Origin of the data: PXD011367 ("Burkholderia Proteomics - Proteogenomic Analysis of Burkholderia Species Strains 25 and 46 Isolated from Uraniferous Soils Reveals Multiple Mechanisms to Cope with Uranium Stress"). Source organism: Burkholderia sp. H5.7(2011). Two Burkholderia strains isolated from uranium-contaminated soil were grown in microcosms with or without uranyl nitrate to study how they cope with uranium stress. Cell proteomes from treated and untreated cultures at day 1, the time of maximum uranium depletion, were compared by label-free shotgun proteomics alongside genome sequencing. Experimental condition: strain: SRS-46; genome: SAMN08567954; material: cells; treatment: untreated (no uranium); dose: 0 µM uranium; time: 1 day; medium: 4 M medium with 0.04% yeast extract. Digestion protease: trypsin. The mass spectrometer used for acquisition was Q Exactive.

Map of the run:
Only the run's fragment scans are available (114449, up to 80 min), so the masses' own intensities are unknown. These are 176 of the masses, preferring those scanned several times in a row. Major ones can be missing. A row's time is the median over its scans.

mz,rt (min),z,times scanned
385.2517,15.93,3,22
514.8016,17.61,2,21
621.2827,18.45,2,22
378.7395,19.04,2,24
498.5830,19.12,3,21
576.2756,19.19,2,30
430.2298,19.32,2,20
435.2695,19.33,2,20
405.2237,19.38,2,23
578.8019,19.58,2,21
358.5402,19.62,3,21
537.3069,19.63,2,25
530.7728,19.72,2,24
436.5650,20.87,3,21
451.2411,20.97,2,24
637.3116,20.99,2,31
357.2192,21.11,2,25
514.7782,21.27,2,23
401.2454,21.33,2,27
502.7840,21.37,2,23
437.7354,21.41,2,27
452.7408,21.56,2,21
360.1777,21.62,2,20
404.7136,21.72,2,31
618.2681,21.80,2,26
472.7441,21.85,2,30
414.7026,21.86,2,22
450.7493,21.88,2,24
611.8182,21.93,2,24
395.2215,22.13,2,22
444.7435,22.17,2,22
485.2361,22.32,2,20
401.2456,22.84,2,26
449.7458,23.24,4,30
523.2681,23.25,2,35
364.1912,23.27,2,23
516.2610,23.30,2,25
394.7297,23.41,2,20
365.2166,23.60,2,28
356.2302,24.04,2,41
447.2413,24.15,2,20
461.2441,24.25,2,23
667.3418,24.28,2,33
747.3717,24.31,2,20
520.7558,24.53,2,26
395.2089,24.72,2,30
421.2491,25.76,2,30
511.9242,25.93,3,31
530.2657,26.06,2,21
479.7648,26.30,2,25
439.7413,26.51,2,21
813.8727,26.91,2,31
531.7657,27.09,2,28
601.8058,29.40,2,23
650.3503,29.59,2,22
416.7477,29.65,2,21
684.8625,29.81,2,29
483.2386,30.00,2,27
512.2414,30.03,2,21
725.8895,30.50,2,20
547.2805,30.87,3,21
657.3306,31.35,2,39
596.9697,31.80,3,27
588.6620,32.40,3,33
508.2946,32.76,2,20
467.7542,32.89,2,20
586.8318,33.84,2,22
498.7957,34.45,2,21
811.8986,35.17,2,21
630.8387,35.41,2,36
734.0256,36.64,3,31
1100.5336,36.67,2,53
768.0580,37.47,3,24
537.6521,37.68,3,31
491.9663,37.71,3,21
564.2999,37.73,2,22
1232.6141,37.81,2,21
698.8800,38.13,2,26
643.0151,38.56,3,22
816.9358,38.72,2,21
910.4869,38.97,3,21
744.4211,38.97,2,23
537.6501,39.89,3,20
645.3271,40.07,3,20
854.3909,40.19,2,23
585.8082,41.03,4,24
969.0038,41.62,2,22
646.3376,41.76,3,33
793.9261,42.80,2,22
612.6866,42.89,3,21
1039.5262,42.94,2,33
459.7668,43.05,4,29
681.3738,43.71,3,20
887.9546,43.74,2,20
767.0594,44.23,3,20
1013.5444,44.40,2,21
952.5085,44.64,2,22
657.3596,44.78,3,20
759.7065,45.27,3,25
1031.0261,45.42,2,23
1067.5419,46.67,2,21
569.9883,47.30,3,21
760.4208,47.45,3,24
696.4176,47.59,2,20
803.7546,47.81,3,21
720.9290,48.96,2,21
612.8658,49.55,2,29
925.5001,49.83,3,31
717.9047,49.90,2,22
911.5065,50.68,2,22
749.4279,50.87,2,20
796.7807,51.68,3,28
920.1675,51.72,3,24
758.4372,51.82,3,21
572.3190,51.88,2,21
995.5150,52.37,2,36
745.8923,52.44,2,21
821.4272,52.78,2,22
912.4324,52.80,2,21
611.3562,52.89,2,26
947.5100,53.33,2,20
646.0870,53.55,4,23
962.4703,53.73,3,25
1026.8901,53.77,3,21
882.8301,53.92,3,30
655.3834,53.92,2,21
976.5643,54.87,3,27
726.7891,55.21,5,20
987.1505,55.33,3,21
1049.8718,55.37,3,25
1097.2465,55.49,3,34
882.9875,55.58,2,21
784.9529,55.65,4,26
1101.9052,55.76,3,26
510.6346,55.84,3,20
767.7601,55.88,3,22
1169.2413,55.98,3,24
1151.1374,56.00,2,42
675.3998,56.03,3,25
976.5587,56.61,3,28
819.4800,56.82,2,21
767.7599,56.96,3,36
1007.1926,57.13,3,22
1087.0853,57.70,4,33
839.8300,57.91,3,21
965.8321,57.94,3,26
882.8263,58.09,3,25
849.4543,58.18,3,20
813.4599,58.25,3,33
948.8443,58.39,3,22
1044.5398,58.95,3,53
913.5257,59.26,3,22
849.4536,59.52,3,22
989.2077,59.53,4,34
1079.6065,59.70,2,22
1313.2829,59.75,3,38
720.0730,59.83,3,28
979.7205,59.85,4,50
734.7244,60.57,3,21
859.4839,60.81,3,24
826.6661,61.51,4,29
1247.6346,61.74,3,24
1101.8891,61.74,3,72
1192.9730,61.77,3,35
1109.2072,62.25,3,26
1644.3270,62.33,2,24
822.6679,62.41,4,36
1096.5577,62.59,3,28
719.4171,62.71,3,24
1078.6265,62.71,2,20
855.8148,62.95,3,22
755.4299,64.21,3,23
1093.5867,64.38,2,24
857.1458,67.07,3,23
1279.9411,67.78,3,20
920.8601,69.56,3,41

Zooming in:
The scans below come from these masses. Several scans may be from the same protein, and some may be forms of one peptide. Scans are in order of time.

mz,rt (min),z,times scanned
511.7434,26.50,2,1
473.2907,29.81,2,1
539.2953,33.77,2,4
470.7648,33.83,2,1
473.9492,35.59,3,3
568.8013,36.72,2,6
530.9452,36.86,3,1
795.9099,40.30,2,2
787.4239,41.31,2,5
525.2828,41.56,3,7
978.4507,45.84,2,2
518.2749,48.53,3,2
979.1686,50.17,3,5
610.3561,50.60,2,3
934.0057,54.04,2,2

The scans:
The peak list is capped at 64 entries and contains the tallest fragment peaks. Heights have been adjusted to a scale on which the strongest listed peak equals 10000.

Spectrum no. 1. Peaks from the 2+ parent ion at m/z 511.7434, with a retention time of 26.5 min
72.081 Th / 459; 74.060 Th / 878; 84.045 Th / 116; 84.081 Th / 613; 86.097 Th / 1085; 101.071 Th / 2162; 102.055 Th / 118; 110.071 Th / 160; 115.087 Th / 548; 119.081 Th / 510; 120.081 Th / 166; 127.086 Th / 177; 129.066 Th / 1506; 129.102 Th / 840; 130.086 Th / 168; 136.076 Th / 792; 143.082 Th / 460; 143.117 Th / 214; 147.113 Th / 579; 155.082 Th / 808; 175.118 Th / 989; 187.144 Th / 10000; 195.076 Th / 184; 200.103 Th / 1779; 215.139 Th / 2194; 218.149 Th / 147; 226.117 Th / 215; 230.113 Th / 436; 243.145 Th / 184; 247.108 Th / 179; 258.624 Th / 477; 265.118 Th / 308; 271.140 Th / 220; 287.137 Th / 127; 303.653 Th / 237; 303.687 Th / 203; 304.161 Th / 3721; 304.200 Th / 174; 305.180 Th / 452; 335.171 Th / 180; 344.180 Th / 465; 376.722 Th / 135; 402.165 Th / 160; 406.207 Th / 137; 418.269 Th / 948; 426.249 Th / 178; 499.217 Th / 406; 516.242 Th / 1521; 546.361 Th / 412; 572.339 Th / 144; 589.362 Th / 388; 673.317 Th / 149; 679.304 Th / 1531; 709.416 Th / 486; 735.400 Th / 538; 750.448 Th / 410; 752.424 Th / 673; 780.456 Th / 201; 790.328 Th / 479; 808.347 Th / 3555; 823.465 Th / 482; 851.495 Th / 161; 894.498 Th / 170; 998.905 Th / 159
Peptide matches:
#1 TIEYPDER 0.99
From: UvrABC system protein A (uvrA, A0AAX2RNA4, Burkholderia cepacia)
Annotated peaks:
- 74.060: a(1)
- 84.045: imm(E-H2O)
- 86.097: imm(L/I)
- 102.055: imm(E)
- 136.076: imm(Y)
- 175.118: y(1)
- 187.144: a(2)
- 215.139: b(2)
- 258.624: y(4)++
- 287.137: y(2)-NH3
- 304.161: y(2)
- 344.180: b(3)
- 402.165: y(3)-NH3
- 499.217: y(4)-NH3
- 516.242: y(4)
- 679.304: y(5)
- 790.328: y(6)-H2O
- 808.347: y(6)

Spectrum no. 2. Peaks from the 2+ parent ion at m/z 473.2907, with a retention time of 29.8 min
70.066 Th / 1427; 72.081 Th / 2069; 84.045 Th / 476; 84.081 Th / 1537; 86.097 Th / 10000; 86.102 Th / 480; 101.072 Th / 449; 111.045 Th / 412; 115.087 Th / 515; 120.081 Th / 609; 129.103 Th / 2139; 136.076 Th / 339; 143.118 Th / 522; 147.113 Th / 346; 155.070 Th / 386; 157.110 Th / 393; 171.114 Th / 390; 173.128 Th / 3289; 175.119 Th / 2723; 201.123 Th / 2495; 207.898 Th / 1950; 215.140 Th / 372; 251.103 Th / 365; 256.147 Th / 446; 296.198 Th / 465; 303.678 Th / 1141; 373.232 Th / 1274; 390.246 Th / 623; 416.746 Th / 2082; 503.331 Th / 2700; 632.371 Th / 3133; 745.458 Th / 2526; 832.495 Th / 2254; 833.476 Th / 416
Peptide matches:
#1 LSLELSKR 0.98
From: UvrABC system protein A (uvrA, A0AAX2RNA4, Burkholderia cepacia)
Annotated peaks:
- 84.045: imm(E-H2O)
- 84.081: imm(K-NH3)
- 86.097: imm(L/I)
- 157.110: y(1)-H2O
- 173.128: a(2)
- 175.119: y(1)
- 201.123: b(2)
- 296.198: b(3)-H2O
- 373.232: y(6)++
- 390.246: y(3)
- 416.746: y(7)++
- 503.331: y(4)
- 632.371: y(5)
- 745.458: y(6)
- 832.495: y(7)

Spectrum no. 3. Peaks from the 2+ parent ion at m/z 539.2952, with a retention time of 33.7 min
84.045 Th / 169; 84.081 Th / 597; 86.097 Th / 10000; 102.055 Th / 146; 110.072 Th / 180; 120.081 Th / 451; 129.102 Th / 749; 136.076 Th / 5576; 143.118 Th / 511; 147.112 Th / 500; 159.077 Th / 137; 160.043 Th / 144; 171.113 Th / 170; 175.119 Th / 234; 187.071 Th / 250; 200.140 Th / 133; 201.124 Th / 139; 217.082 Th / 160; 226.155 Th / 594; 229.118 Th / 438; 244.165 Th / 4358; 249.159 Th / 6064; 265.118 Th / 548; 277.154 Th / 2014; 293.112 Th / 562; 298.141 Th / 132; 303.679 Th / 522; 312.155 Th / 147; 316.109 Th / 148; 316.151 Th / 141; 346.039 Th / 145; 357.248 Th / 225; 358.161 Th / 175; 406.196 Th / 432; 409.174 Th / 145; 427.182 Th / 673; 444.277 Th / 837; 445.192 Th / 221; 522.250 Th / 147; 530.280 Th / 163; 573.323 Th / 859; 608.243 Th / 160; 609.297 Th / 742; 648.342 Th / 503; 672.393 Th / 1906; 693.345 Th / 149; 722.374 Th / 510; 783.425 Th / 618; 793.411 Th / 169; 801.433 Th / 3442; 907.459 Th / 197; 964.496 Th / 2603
Peptide matches:
#1 IYEVESLPK 0.99
From: UvrABC system protein A (uvrA, A0AAX2RNA4, Burkholderia cepacia)
Annotated peaks:
- 84.045: imm(E-H2O)
- 84.081: imm(K-NH3)
- 86.097: imm(L/I)
- 102.055: imm(E)
- 129.102: y(1)-H2O
- 136.076: imm(Y)
- 147.112: y(1)
- 201.124: internal SL
- 217.082: internal ES
- 226.155: y(2)-H2O
- 229.118: internal EV
- 244.165: y(2)
- 249.159: a(2)
- 265.118: internal YE-CO
- 277.154: b(2)
- 293.112: internal YE
- 298.141: internal VES-H2O
- 316.151: internal VES
- 357.248: y(3)
- 358.161: internal EVE
- 406.196: b(3)
- 444.277: y(4)
- 445.192: internal EVES
- 573.323: y(5)
- 672.393: y(6)
- 783.425: y(7)-H2O
- 801.433: y(7)
- 964.496: y(8)

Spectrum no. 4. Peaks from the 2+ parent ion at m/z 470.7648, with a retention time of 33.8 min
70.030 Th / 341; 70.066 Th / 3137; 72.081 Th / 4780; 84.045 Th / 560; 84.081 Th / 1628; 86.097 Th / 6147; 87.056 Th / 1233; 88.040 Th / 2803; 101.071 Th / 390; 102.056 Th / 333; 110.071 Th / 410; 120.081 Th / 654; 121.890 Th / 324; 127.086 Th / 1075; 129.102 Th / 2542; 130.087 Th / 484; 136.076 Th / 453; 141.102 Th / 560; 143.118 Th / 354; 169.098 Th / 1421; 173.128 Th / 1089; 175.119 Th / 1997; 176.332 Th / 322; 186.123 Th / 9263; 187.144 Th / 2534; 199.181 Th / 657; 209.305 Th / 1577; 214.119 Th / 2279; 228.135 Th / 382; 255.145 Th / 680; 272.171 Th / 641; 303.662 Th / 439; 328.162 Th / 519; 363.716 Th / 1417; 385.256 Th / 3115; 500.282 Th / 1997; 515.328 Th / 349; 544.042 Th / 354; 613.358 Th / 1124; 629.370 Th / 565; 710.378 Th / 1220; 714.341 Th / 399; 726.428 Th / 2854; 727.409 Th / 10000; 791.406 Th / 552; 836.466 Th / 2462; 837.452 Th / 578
Peptide matches:
#1 NVNLDLPR 0.99
From: UvrABC system protein A (uvrA, A0AAX2RNA4, Burkholderia cepacia)
Annotated peaks:
- 70.066: imm(P)
- 72.081: imm(V)
- 86.097: imm(L/I)
- 87.056: a(1)
- 88.040: imm(D)
- 175.119: y(1)
- 186.123: a(2)
- 214.119: b(2)
- 228.135: internal NL
- 255.145: y(2)-NH3
- 272.171: y(2)
- 328.162: b(3)
- 385.256: y(3)
- 500.282: y(4)
- 710.378: y(6)-NH3
- 727.409: y(6)

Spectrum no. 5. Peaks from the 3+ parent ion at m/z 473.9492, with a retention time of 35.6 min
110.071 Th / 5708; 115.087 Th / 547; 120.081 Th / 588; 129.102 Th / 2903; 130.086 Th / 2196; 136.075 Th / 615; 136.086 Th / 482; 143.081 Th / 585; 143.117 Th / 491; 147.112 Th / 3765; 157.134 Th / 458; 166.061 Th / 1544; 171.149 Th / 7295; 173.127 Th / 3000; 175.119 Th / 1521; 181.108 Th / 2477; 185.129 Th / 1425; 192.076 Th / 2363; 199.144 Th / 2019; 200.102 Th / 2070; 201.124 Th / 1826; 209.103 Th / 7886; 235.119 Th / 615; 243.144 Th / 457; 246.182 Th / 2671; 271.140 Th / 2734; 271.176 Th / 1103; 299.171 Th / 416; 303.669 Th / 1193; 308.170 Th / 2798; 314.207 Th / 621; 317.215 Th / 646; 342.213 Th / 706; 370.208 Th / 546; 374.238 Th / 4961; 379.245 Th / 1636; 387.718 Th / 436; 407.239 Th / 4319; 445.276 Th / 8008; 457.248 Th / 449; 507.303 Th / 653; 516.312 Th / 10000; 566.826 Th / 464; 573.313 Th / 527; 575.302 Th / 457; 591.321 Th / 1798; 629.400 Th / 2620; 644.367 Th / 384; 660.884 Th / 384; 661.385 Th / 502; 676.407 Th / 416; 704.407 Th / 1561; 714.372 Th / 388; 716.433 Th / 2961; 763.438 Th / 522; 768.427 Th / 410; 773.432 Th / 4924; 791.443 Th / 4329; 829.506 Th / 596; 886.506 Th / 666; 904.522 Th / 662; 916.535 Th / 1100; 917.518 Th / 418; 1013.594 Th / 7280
Peptide matches:
#1 VVAHPSLSLAAGAVK 0.99
From: UvrABC system protein A (uvrA, A0AAX2RNA4, Burkholderia cepacia)
Annotated peaks:
- 110.071: imm(H)
- 115.087: internal AA-CO
- 129.102: y(1)-H2O
- 130.086: y(1)-NH3
- 143.081: internal AA
- 147.112: y(1)
- 157.134: internal LA-CO
- 171.149: a(2)
- 173.127: internal SL-CO
- 181.108: internal AH-CO
- 185.129: internal LA
- 199.144: b(2)
- 200.102: internal AAG
- 201.124: internal SL
- 209.103: internal AH
- 235.119: internal HP
- 246.182: y(2)
- 271.140: internal AAGA
- 299.171: internal AGAV
- 308.170: internal VAH
- 314.207: internal LSL
- 317.215: y(3)
- 374.238: y(4)
- 379.245: a(4)
- 407.239: b(4)
- 445.276: y(5)
- 507.303: y(11)++
- 516.312: y(6)
- 566.826: y(12)-H2O++
- 573.313: b(6)-H2O
- 591.321: b(6)
- 629.400: y(7)
- 660.884: y(14)++
- 661.385: y(14)++ M+1
- 676.407: a(7)
- 704.407: b(7)
- 716.433: y(8)
- 773.432: b(8)-H2O
- 791.443: b(8)
- 829.506: y(9)
- 886.506: b(9)-H2O
- 904.522: b(9)
- 916.535: y(10)
- 1013.594: y(11)

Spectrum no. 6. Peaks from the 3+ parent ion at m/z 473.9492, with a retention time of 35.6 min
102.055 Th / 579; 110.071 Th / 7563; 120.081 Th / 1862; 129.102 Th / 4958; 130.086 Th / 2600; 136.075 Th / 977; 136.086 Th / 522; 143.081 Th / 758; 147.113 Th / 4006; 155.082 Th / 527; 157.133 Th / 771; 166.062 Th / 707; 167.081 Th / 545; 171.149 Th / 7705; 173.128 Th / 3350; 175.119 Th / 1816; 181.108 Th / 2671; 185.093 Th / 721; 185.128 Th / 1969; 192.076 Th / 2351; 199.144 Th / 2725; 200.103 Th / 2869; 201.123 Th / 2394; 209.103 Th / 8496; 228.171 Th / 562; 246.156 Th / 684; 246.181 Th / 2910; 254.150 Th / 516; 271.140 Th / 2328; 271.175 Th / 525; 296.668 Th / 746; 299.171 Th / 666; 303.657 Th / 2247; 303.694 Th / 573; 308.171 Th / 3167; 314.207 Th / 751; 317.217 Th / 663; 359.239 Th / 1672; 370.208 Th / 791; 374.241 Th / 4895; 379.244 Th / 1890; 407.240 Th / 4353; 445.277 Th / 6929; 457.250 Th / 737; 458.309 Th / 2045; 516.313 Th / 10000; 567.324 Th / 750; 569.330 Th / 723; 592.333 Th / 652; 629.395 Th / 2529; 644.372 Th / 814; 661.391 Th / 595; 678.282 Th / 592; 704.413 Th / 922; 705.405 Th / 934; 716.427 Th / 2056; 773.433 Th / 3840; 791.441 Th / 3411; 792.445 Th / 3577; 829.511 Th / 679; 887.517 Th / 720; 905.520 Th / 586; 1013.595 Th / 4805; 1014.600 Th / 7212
The same precursor as scan 5 and at about the same time. The peaks in common include that scan's y(3), y(4), y(5), y(6), y(7), y(8), y(9) and y(11).
Peptide matches:
#1 VVAHPSLSLAAGAVK 0.99
From: UvrABC system protein A (uvrA, A0AAX2RNA4, Burkholderia cepacia)
Annotated peaks:
- 110.071: imm(H)
- 129.102: y(1)-H2O
- 130.086: y(1)-NH3
- 143.081: internal AA
- 147.113: y(1)
- 157.133: internal LA-CO
- 167.081: internal PS-H2O
- 171.149: a(2)
- 173.128: internal SL-CO
- 181.108: internal AH-CO
- 185.093: internal PS
- 185.128: internal LA
- 199.144: b(2)
- 200.103: internal AAG
- 201.123: internal SL
- 209.103: internal AH
- 228.171: y(2)-H2O
- 246.181: y(2)
- 271.140: internal AAGA
- 299.171: internal AGAV
- 308.171: internal VAH
- 314.207: internal LSL
- 317.217: y(3)
- 374.241: y(4)
- 379.244: a(4)
- 407.240: b(4)
- 445.277: y(5)
- 516.313: y(6)
- 567.324: y(12)-NH3++
- 569.330: internal PSLSLA
- 629.395: y(7)
- 704.413: b(7)
- 716.427: y(8)
- 773.433: b(8)-H2O
- 791.441: b(8)
- 829.511: y(9)
- 1013.595: y(11)

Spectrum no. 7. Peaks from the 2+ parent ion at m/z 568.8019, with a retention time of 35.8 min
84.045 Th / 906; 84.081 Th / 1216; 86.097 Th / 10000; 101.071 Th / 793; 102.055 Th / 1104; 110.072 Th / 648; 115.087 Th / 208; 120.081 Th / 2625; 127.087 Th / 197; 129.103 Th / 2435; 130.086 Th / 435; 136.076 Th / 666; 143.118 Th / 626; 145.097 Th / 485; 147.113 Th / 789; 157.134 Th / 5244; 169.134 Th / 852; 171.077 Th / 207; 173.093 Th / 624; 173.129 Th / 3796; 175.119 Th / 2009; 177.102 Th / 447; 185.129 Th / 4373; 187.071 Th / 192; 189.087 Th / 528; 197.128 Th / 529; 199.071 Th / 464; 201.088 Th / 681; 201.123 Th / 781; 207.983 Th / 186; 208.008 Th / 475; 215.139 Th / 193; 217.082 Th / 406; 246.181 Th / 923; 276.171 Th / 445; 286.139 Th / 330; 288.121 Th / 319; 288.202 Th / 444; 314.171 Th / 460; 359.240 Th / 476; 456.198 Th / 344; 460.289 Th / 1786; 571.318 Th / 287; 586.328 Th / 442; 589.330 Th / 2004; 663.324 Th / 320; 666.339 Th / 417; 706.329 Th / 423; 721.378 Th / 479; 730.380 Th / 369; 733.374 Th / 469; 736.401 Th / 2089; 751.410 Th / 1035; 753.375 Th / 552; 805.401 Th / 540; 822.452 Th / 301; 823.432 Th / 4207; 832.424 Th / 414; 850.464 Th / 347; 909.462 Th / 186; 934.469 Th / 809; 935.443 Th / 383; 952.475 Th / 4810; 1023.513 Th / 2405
Peptide matches:
#1 LAESFETALR 0.99
From: UvrABC system protein A (uvrA, A0AAX2RNA4, Burkholderia cepacia)
Annotated peaks:
- 84.045: imm(E-H2O)
- 86.097: imm(L/I)
- 102.055: imm(E)
- 120.081: imm(F)
- 145.097: internal TA-CO
- 157.134: a(2)
- 173.093: internal TA
- 175.119: y(1)
- 185.129: b(2)
- 189.087: internal ES-CO
- 199.071: internal ES-H2O
- 201.088: internal AE
- 217.082: internal ES
- 288.121: internal AES
- 288.202: y(2)
- 314.171: b(3)
- 359.240: y(3)
- 460.289: y(4)
- 571.318: y(5)-H2O
- 589.330: y(5)
- 736.401: y(6)
- 823.432: y(7)
- 934.469: y(8)-H2O
- 935.443: y(8)-NH3
- 952.475: y(8)
- 1023.513: y(9)

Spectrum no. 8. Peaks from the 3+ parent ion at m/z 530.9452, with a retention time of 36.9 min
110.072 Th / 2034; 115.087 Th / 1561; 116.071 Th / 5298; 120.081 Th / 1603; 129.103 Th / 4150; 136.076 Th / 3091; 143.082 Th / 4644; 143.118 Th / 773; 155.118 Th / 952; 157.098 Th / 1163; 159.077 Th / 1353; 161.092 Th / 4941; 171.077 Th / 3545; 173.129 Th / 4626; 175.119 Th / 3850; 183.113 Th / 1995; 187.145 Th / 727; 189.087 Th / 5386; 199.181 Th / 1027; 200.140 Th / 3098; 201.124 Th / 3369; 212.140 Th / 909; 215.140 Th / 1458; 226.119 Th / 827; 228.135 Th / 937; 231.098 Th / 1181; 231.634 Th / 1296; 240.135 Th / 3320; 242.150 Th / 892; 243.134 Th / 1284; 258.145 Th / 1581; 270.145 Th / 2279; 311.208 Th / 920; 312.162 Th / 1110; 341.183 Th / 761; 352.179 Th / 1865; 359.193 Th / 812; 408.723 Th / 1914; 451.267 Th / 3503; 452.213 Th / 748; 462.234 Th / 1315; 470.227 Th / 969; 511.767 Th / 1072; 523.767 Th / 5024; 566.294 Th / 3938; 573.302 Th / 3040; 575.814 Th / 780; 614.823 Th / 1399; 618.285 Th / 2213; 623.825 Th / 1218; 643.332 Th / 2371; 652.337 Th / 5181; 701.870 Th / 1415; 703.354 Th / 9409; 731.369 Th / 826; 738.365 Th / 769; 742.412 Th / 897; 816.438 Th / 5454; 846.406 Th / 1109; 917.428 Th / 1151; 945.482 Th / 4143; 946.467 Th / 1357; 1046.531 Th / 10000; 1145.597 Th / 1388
Peptide matches:
#1 STVGTVTEIHDYLR 0.99
From: UvrABC system protein A (uvrA, A0AAX2RNA4, Burkholderia cepacia)
Annotated peaks:
- 110.072: imm(H)
- 129.103: internal VG-CO
- 136.076: imm(Y)
- 157.098: internal VG
- 159.077: internal GT
- 161.092: a(2)
- 171.077: b(2)-H2O
- 173.129: internal TV-CO
- 175.119: y(1)
- 183.113: internal TV-H2O
- 189.087: b(2)
- 201.124: internal TV
- 215.140: internal EI-CO
- 231.098: internal TE
- 240.135: internal TVG-H2O
- 243.134: internal EI
- 258.145: internal TVG
- 270.145: b(3)-H2O
- 352.179: y(5)++
- 359.193: internal TVGT
- 408.723: y(6)++
- 451.267: y(3)
- 523.767: y(8)++
- 566.294: y(4)
- 573.302: y(9)++
- 614.823: y(10)-H2O++
- 623.825: y(10)++
- 643.332: y(11)-H2O++
- 652.337: y(11)++
- 701.870: y(12)++
- 703.354: y(5)
- 816.438: y(6)
- 945.482: y(7)
- 1046.531: y(8)
- 1145.597: y(9)

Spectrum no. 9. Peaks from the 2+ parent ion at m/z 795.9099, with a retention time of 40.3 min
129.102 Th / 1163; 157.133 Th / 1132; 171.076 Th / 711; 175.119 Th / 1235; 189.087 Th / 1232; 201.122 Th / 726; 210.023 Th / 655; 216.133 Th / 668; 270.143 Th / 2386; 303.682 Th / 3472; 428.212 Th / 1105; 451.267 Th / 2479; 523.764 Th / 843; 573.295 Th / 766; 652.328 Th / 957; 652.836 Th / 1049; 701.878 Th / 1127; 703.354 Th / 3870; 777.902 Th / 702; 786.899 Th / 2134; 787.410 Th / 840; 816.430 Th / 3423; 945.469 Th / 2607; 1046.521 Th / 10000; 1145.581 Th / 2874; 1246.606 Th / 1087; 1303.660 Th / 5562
The same neutral mass as scan 8, at another charge, but 3 min later. The peaks in common include that scan's y(6), y(7), y(8), y(8)++, y(9), y(9)++, y(11)++ and y(12)++.
Peptide matches:
#1 STVGTVTEIHDYLR 0.99
From: UvrABC system protein A (uvrA, A0AAX2RNA4, Burkholderia cepacia)
Annotated peaks:
- 171.076: b(2)-H2O
- 175.119: y(1)
- 189.087: b(2)
- 201.122: internal TV
- 270.143: b(3)-H2O
- 428.212: b(5)-H2O
- 451.267: y(3)
- 523.764: y(8)++
- 573.295: y(9)++
- 652.328: y(11)++
- 652.836: y(11)++ M+1
- 701.878: y(12)++
- 703.354: y(5)
- 786.899: parent-H2O++
- 787.410: parent-NH3++
- 816.430: y(6)
- 945.469: y(7)
- 1046.521: y(8)
- 1145.581: y(9)
- 1303.660: y(11)

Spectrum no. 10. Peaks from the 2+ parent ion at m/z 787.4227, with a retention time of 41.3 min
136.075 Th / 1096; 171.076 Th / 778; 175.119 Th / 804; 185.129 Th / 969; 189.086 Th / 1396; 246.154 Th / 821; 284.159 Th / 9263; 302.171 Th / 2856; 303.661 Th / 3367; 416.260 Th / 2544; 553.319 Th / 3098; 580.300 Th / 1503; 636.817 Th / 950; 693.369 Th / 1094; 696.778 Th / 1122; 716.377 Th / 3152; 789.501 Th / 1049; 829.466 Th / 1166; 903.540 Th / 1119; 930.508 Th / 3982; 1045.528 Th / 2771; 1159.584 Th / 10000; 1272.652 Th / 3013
Peptide matches:
#1 STLINDTLYHAVAR 0.99
From: UvrABC system protein A (uvrA, A0AAX2RNA4, Burkholderia cepacia)
Annotated peaks:
- 136.075: imm(Y)
- 171.076: b(2)-H2O
- 175.119: y(1)
- 189.086: b(2)
- 246.154: y(2)
- 284.159: b(3)-H2O
- 302.171: b(3)
- 416.260: y(4)
- 553.319: y(5)
- 580.300: y(10)++
- 693.369: y(12)++
- 716.377: y(6)
- 829.466: y(7)
- 930.508: y(8)
- 1045.528: y(9)
- 1159.584: y(10)
- 1272.652: y(11)

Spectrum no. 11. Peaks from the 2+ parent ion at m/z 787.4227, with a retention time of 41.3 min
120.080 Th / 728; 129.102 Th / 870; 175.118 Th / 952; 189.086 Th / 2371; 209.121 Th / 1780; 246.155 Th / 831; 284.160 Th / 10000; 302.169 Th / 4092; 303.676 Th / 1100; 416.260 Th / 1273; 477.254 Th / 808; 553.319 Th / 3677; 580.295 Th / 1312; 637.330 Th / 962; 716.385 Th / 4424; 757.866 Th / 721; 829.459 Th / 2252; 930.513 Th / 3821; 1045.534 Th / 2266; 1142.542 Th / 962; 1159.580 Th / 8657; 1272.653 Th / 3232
Same precursor as scan 10 and at about the same time. Shared peaks include scan 10's y(4), y(5), y(6), y(7), y(8), y(9), y(10) and y(10)++.
Peptide matches:
#1 STLINDTLYHAVAR 0.99
From: UvrABC system protein A (uvrA, A0AAX2RNA4, Burkholderia cepacia)
Annotated peaks:
- 175.118: y(1)
- 189.086: b(2)
- 246.155: y(2)
- 284.160: b(3)-H2O
- 302.169: b(3)
- 416.260: y(4)
- 553.319: y(5)
- 580.295: y(10)++
- 716.385: y(6)
- 829.459: y(7)
- 930.513: y(8)
- 1045.534: y(9)
- 1159.580: y(10)

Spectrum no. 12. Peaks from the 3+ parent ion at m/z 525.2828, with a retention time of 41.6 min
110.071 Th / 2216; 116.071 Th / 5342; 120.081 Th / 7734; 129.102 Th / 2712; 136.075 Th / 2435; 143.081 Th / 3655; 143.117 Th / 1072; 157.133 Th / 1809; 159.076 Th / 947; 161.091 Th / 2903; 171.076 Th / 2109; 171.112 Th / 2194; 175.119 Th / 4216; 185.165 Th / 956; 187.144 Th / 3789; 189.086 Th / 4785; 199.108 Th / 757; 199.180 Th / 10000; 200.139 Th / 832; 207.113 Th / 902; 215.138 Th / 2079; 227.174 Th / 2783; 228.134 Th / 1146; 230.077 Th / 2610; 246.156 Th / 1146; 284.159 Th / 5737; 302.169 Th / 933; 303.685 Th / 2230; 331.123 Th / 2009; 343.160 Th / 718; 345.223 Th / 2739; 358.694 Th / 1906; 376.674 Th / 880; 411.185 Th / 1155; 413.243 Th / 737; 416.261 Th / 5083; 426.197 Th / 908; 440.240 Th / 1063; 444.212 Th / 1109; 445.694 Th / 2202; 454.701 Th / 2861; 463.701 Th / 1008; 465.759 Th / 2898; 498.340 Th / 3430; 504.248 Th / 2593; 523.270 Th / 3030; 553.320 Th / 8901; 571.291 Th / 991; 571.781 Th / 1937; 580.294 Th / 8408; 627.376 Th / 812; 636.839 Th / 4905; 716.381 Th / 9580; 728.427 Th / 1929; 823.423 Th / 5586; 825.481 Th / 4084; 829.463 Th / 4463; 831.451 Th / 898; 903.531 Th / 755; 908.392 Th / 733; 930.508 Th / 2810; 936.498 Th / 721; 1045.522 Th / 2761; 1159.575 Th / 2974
The same neutral mass as scan 10, in a different charge state and at about the same time. Recurring here: that scan's y(4), y(5), y(6), y(7), y(8), y(9), y(10) and y(10)++.
Peptide matches:
#1 STLINDTLYHAVAR 0.99
From: UvrABC system protein A (uvrA, A0AAX2RNA4, Burkholderia cepacia)
Annotated peaks:
- 110.071: imm(H)
- 136.075: imm(Y)
- 143.117: internal AV-CO
- 161.091: a(2)
- 171.076: b(2)-H2O
- 171.112: internal AV
- 175.119: y(1)
- 187.144: internal TL-CO
- 189.086: b(2)
- 199.180: internal LI-CO
- 200.139: internal IN-CO
- 215.138: internal TL
- 227.174: internal LI
- 228.134: internal IN
- 230.077: internal ND
- 246.156: y(2)
- 284.159: b(3)-H2O
- 302.169: b(3)
- 331.123: internal NDT
- 343.160: internal IND
- 345.223: y(3)
- 358.694: y(6)++
- 416.261: y(4)
- 465.759: y(8)++
- 523.270: y(9)++
- 553.320: y(5)
- 571.291: y(10)-H2O++
- 571.781: y(10)-NH3++
- 580.294: y(10)++
- 636.839: y(11)++
- 716.381: y(6)
- 829.463: y(7)
- 930.508: y(8)
- 1045.522: y(9)
- 1159.575: y(10)

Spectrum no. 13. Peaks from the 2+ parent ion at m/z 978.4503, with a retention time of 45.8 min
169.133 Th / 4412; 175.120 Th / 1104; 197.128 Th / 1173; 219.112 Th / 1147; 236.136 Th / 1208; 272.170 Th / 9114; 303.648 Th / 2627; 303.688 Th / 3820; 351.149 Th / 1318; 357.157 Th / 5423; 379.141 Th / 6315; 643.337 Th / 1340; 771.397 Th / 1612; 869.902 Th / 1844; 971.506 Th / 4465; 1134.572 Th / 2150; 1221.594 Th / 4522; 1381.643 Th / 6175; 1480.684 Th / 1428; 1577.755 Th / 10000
Peptide matches:
#1 FAC(+57.02)PVC(+57.02)SYSLQELEPR 0.99
From: a variant or close relative of UvrABC system protein A (uvrA, A0AAX2RNA4, Burkholderia cepacia)
Annotated peaks:
- 169.133: internal PV-CO
- 175.120: y(1)
- 197.128: internal PV
- 219.112: b(2)
- 272.170: y(2)
- 351.149: a(3)
- 357.157: internal C(+57.02)PV
- 379.141: b(3)
- 643.337: y(5)
- 771.397: y(6)
- 971.506: y(8)
- 1134.572: y(9)
- 1221.594: y(10)
- 1381.643: y(11)
- 1480.684: y(12)
- 1577.755: y(13)

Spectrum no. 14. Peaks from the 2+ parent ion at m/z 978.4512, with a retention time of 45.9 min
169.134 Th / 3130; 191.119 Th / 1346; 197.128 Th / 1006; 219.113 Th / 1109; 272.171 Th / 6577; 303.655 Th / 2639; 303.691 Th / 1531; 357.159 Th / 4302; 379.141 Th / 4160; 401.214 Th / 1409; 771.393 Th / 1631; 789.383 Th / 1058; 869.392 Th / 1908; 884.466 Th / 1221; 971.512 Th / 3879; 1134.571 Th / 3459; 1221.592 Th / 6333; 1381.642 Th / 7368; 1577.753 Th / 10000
The same precursor as scan 13 and at about the same time. Shared peaks include that scan's b(3), y(2), y(6), y(8), y(9), y(10), y(11) and y(13).
Peptide matches:
#1 FAC(+57.02)PVC(+57.02)SYSLQELEPR 0.99
From: a variant or close relative of UvrABC system protein A (uvrA, A0AAX2RNA4, Burkholderia cepacia)
Annotated peaks:
- 169.134: internal PV-CO
- 191.119: a(2)
- 197.128: internal PV
- 219.113: b(2)
- 272.171: y(2)
- 357.159: internal C(+57.02)PV
- 379.141: b(3)
- 401.214: y(3)
- 771.393: y(6)
- 789.383: y(13)++
- 869.392: y(14)++
- 971.512: y(8)
- 1134.571: y(9)
- 1221.592: y(10)
- 1381.642: y(11)
- 1577.753: y(13)

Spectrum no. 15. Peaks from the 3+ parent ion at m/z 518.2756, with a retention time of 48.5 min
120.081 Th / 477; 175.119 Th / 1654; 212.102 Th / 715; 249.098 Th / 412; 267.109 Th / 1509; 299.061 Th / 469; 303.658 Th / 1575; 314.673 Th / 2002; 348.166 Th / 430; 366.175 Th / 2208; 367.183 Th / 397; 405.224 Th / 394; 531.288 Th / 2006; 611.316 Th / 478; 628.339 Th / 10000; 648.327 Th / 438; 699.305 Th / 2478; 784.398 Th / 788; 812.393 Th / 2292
Peptide matches:
#1 EHVFEGIIPNLER 0.99
From: UvrABC system protein A (uvrA, A0AAX2RNA4, Burkholderia cepacia)
Annotated peaks:
- 120.081: imm(F)
- 175.119: y(1)
- 212.102: internal PN
- 249.098: b(2)-H2O
- 267.109: b(2)
- 314.673: y(5)++
- 348.166: b(3)-H2O
- 366.175: b(3)
- 531.288: y(4)
- 611.316: y(5)-NH3
- 628.339: y(5)
- 699.305: b(6)
- 784.398: a(7)
- 812.393: b(7)

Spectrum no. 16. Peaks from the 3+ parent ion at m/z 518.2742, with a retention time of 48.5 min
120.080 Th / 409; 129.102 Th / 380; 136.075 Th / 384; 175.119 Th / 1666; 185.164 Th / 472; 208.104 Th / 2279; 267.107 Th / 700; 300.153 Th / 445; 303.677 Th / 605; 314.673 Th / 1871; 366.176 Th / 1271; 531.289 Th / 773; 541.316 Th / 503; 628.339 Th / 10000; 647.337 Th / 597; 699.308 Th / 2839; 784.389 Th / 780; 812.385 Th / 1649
Same precursor as scan 15 and at about the same time. Recurring here: scan 15's b(2), b(3), b(6), b(7), y(1), y(4), y(5) and y(5)++.
Peptide matches:
#1 EHVFEGIIPNLER 0.99
From: UvrABC system protein A (uvrA, A0AAX2RNA4, Burkholderia cepacia)
Annotated peaks:
- 120.080: imm(F)
- 175.119: y(1)
- 267.107: b(2)
- 300.153: internal EGI
- 314.673: y(5)++
- 366.176: b(3)
- 531.289: y(4)
- 628.339: y(5)
- 699.308: b(6)
- 812.385: b(7)

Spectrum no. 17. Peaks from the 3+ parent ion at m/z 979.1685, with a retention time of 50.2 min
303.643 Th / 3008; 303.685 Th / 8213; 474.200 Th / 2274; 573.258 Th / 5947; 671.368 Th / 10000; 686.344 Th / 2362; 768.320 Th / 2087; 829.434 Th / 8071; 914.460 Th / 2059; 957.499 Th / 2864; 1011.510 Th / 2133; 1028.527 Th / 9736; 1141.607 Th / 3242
Peptide matches:
#1 TADWVIDLGPEGGAGGGQIIAQGTPEQVAK 0.90
From: UvrABC system protein A (uvrA, A0AAX2RNA4, Burkholderia cepacia)
Annotated peaks:
- 474.200: b(4)
- 573.258: b(5)
- 671.368: y(6)
- 686.344: b(6)
- 829.434: y(8)
- 914.460: b(8)
- 957.499: y(9)
- 1011.510: y(22)++
- 1028.527: y(10)
- 1141.607: y(11)

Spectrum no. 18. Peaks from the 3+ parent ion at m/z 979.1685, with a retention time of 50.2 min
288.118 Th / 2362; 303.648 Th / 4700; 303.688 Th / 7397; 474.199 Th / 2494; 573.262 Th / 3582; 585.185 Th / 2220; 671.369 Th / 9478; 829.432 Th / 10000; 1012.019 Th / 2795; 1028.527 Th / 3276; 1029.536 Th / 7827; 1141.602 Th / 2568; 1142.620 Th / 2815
Same precursor as scan 17 and at about the same time. The peaks in common include that scan's b(4), b(5), y(6), y(8), y(10) and y(11).
Peptide matches:
#1 TADWVIDLGPEGGAGGGQIIAQGTPEQVAK 0.60
From: UvrABC system protein A (uvrA, A0AAX2RNA4, Burkholderia cepacia), if the peptide is right
Annotated peaks:
- 288.118: b(3)
- 474.199: b(4)
- 573.262: b(5)
- 671.369: y(6)
- 829.432: y(8)
- 1028.527: y(10)
- 1141.602: y(11)

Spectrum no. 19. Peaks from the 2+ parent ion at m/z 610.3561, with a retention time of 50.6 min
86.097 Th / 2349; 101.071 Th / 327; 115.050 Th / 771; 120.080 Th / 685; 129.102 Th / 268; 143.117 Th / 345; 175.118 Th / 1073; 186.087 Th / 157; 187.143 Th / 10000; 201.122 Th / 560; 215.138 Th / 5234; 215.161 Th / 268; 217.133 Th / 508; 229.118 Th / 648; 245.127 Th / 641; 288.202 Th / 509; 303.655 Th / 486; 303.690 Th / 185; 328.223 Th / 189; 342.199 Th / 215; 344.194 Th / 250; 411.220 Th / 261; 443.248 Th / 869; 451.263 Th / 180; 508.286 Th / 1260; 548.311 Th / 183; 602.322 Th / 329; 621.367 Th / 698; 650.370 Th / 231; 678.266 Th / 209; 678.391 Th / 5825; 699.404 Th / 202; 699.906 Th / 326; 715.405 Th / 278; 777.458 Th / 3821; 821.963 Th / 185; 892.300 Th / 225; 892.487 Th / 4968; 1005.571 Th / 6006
Peptide matches:
#1 TLLDVGLGYIR 0.99
From: UvrABC system protein A (uvrA, A0AAX2RNA4, Burkholderia cepacia)
Annotated peaks:
- 86.097: imm(L/I)
- 175.118: y(1)
- 187.143: a(2)
- 201.122: internal LD-CO
- 215.138: b(2)
- 229.118: internal LD
- 288.202: y(2)
- 328.223: b(3)
- 342.199: internal LLD
- 443.248: b(4)
- 451.263: y(3)
- 508.286: y(4)
- 621.367: y(5)
- 678.391: y(6)
- 777.458: y(7)
- 892.487: y(8)
- 1005.571: y(9)

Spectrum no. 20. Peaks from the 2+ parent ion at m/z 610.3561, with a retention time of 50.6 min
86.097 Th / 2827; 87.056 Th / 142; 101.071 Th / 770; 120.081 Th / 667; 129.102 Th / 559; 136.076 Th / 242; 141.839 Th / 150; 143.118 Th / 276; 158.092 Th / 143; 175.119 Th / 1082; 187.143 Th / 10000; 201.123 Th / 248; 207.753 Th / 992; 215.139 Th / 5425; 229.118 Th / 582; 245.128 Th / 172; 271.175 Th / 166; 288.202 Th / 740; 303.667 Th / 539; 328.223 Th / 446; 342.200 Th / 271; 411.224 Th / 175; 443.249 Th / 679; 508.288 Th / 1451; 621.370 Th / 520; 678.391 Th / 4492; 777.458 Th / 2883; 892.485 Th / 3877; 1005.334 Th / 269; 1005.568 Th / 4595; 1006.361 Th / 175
The same precursor as scan 19 and at about the same time. The peaks in common include scan 19's y(1), y(2), y(4), y(5), y(6), y(7), y(8) and y(9).
Peptide matches:
#1 TLLDVGLGYIR 0.99
From: UvrABC system protein A (uvrA, A0AAX2RNA4, Burkholderia cepacia)
Annotated peaks:
- 86.097: imm(L/I)
- 136.076: imm(Y)
- 158.092: y(1)-NH3
- 175.119: y(1)
- 187.143: a(2)
- 201.123: internal LD-CO
- 215.139: b(2)
- 229.118: internal LD
- 271.175: y(2)-NH3
- 288.202: y(2)
- 328.223: b(3)
- 342.200: internal LLD
- 443.249: b(4)
- 508.288: y(4)
- 621.370: y(5)
- 678.391: y(6)
- 777.458: y(7)
- 892.485: y(8)
- 1005.568: y(9)

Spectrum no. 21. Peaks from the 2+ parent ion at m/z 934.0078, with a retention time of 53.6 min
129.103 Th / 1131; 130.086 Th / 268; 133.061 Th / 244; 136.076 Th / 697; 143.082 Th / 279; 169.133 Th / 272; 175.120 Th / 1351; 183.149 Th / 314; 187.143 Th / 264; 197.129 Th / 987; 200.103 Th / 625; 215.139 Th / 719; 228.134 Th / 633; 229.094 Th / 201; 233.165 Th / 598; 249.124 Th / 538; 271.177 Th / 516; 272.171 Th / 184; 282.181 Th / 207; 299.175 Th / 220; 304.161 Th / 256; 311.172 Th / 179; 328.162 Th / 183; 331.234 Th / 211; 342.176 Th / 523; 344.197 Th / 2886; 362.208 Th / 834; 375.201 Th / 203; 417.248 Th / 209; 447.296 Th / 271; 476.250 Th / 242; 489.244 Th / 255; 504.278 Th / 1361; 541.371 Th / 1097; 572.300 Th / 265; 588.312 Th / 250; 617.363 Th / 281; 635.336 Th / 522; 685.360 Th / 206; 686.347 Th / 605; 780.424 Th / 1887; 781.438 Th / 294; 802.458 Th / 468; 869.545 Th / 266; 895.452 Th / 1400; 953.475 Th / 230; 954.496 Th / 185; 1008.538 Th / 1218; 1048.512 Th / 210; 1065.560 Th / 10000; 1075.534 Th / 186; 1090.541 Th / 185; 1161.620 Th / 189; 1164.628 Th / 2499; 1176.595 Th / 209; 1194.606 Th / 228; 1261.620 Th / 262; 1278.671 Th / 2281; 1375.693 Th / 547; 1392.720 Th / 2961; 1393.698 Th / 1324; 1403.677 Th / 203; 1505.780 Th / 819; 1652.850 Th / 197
Peptide matches:
#1 LTFLNNVGLDYLSLER 0.99
From: UvrABC system protein A (uvrA, A0AAX2RNA4, Burkholderia cepacia)
Annotated peaks:
- 136.076: imm(Y)
- 175.120: y(1)
- 187.143: a(2)
- 197.129: b(2)-H2O
- 215.139: b(2)
- 228.134: internal LN
- 229.094: internal NN
- 249.124: internal TF
- 304.161: y(2)
- 328.162: internal NNV
- 342.176: internal LNN
- 344.197: b(3)-H2O
- 362.208: b(3)
- 375.201: internal FLN
- 417.248: y(3)
- 476.250: internal TFLN
- 489.244: internal FLNN
- 504.278: y(4)
- 572.300: b(5)-NH3
- 617.363: y(5)
- 685.360: b(6)-H2O
- 686.347: b(6)-NH3
- 780.424: y(6)
- 802.458: b(7)
- 895.452: y(7)
- 1008.538: y(8)
- 1065.560: y(9)
- 1164.628: y(10)
- 1278.671: y(11)
- 1375.693: y(12)-NH3
- 1392.720: y(12)
- 1505.780: y(13)
- 1652.850: y(14)

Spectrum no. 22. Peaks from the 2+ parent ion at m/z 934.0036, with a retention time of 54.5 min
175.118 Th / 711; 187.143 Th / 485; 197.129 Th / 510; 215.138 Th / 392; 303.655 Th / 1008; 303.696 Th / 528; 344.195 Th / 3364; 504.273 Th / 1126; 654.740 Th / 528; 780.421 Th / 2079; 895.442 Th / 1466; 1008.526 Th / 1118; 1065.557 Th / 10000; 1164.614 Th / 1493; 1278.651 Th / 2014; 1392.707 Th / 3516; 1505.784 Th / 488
Same precursor as scan 21. The peaks in common include that scan's y(6), y(7), y(8), y(9), y(10), y(11), y(12) and y(13).
Peptide matches:
#1 LTFLNNVGLDYLSLER 0.99
From: UvrABC system protein A (uvrA, A0AAX2RNA4, Burkholderia cepacia)
Annotated peaks:
- 175.118: y(1)
- 187.143: a(2)
- 197.129: b(2)-H2O
- 215.138: b(2)
- 344.195: b(3)-H2O
- 504.273: y(4)
- 780.421: y(6)
- 895.442: y(7)
- 1008.526: y(8)
- 1065.557: y(9)
- 1164.614: y(10)
- 1278.651: y(11)
- 1392.707: y(12)
- 1505.784: y(13)

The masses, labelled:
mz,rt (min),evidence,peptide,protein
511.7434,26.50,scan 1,TIEYPDER,uvrA
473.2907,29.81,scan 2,LSLELSKR,uvrA
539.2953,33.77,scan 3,IYEVESLPK,uvrA
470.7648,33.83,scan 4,NVNLDLPR,uvrA
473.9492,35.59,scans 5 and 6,VVAHPSLSLAAGAVK,uvrA
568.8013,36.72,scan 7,LAESFETALR,uvrA
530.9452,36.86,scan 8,STVGTVTEIHDYLR,uvrA
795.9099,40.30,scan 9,STVGTVTEIHDYLR,uvrA
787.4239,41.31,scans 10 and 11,STLINDTLYHAVAR,uvrA
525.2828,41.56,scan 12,STLINDTLYHAVAR,uvrA
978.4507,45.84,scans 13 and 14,FAC(+57.02)PVC(+57.02)SYSLQELEPR,a variant or close relative of uvrA
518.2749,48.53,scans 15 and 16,EHVFEGIIPNLER,uvrA
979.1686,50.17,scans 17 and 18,TADWVIDLGPEGGAGGGQIIAQGTPEQVAK,uvrA
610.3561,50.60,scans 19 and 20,TLLDVGLGYIR,uvrA
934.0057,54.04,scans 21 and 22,LTFLNNVGLDYLSLER,uvrA

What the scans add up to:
- Scans 1, 2, 3, 4, 5, 6, 7, 8, 9, 10, 11, 12, 13, 14, 15, 16, 17, 19, 20, 21 and 22: 13 peptides of UvrABC system protein A (uvrA, A0AAX2RNA4, Burkholderia cepacia) or of its close relatives. Scan 18 may belong here too.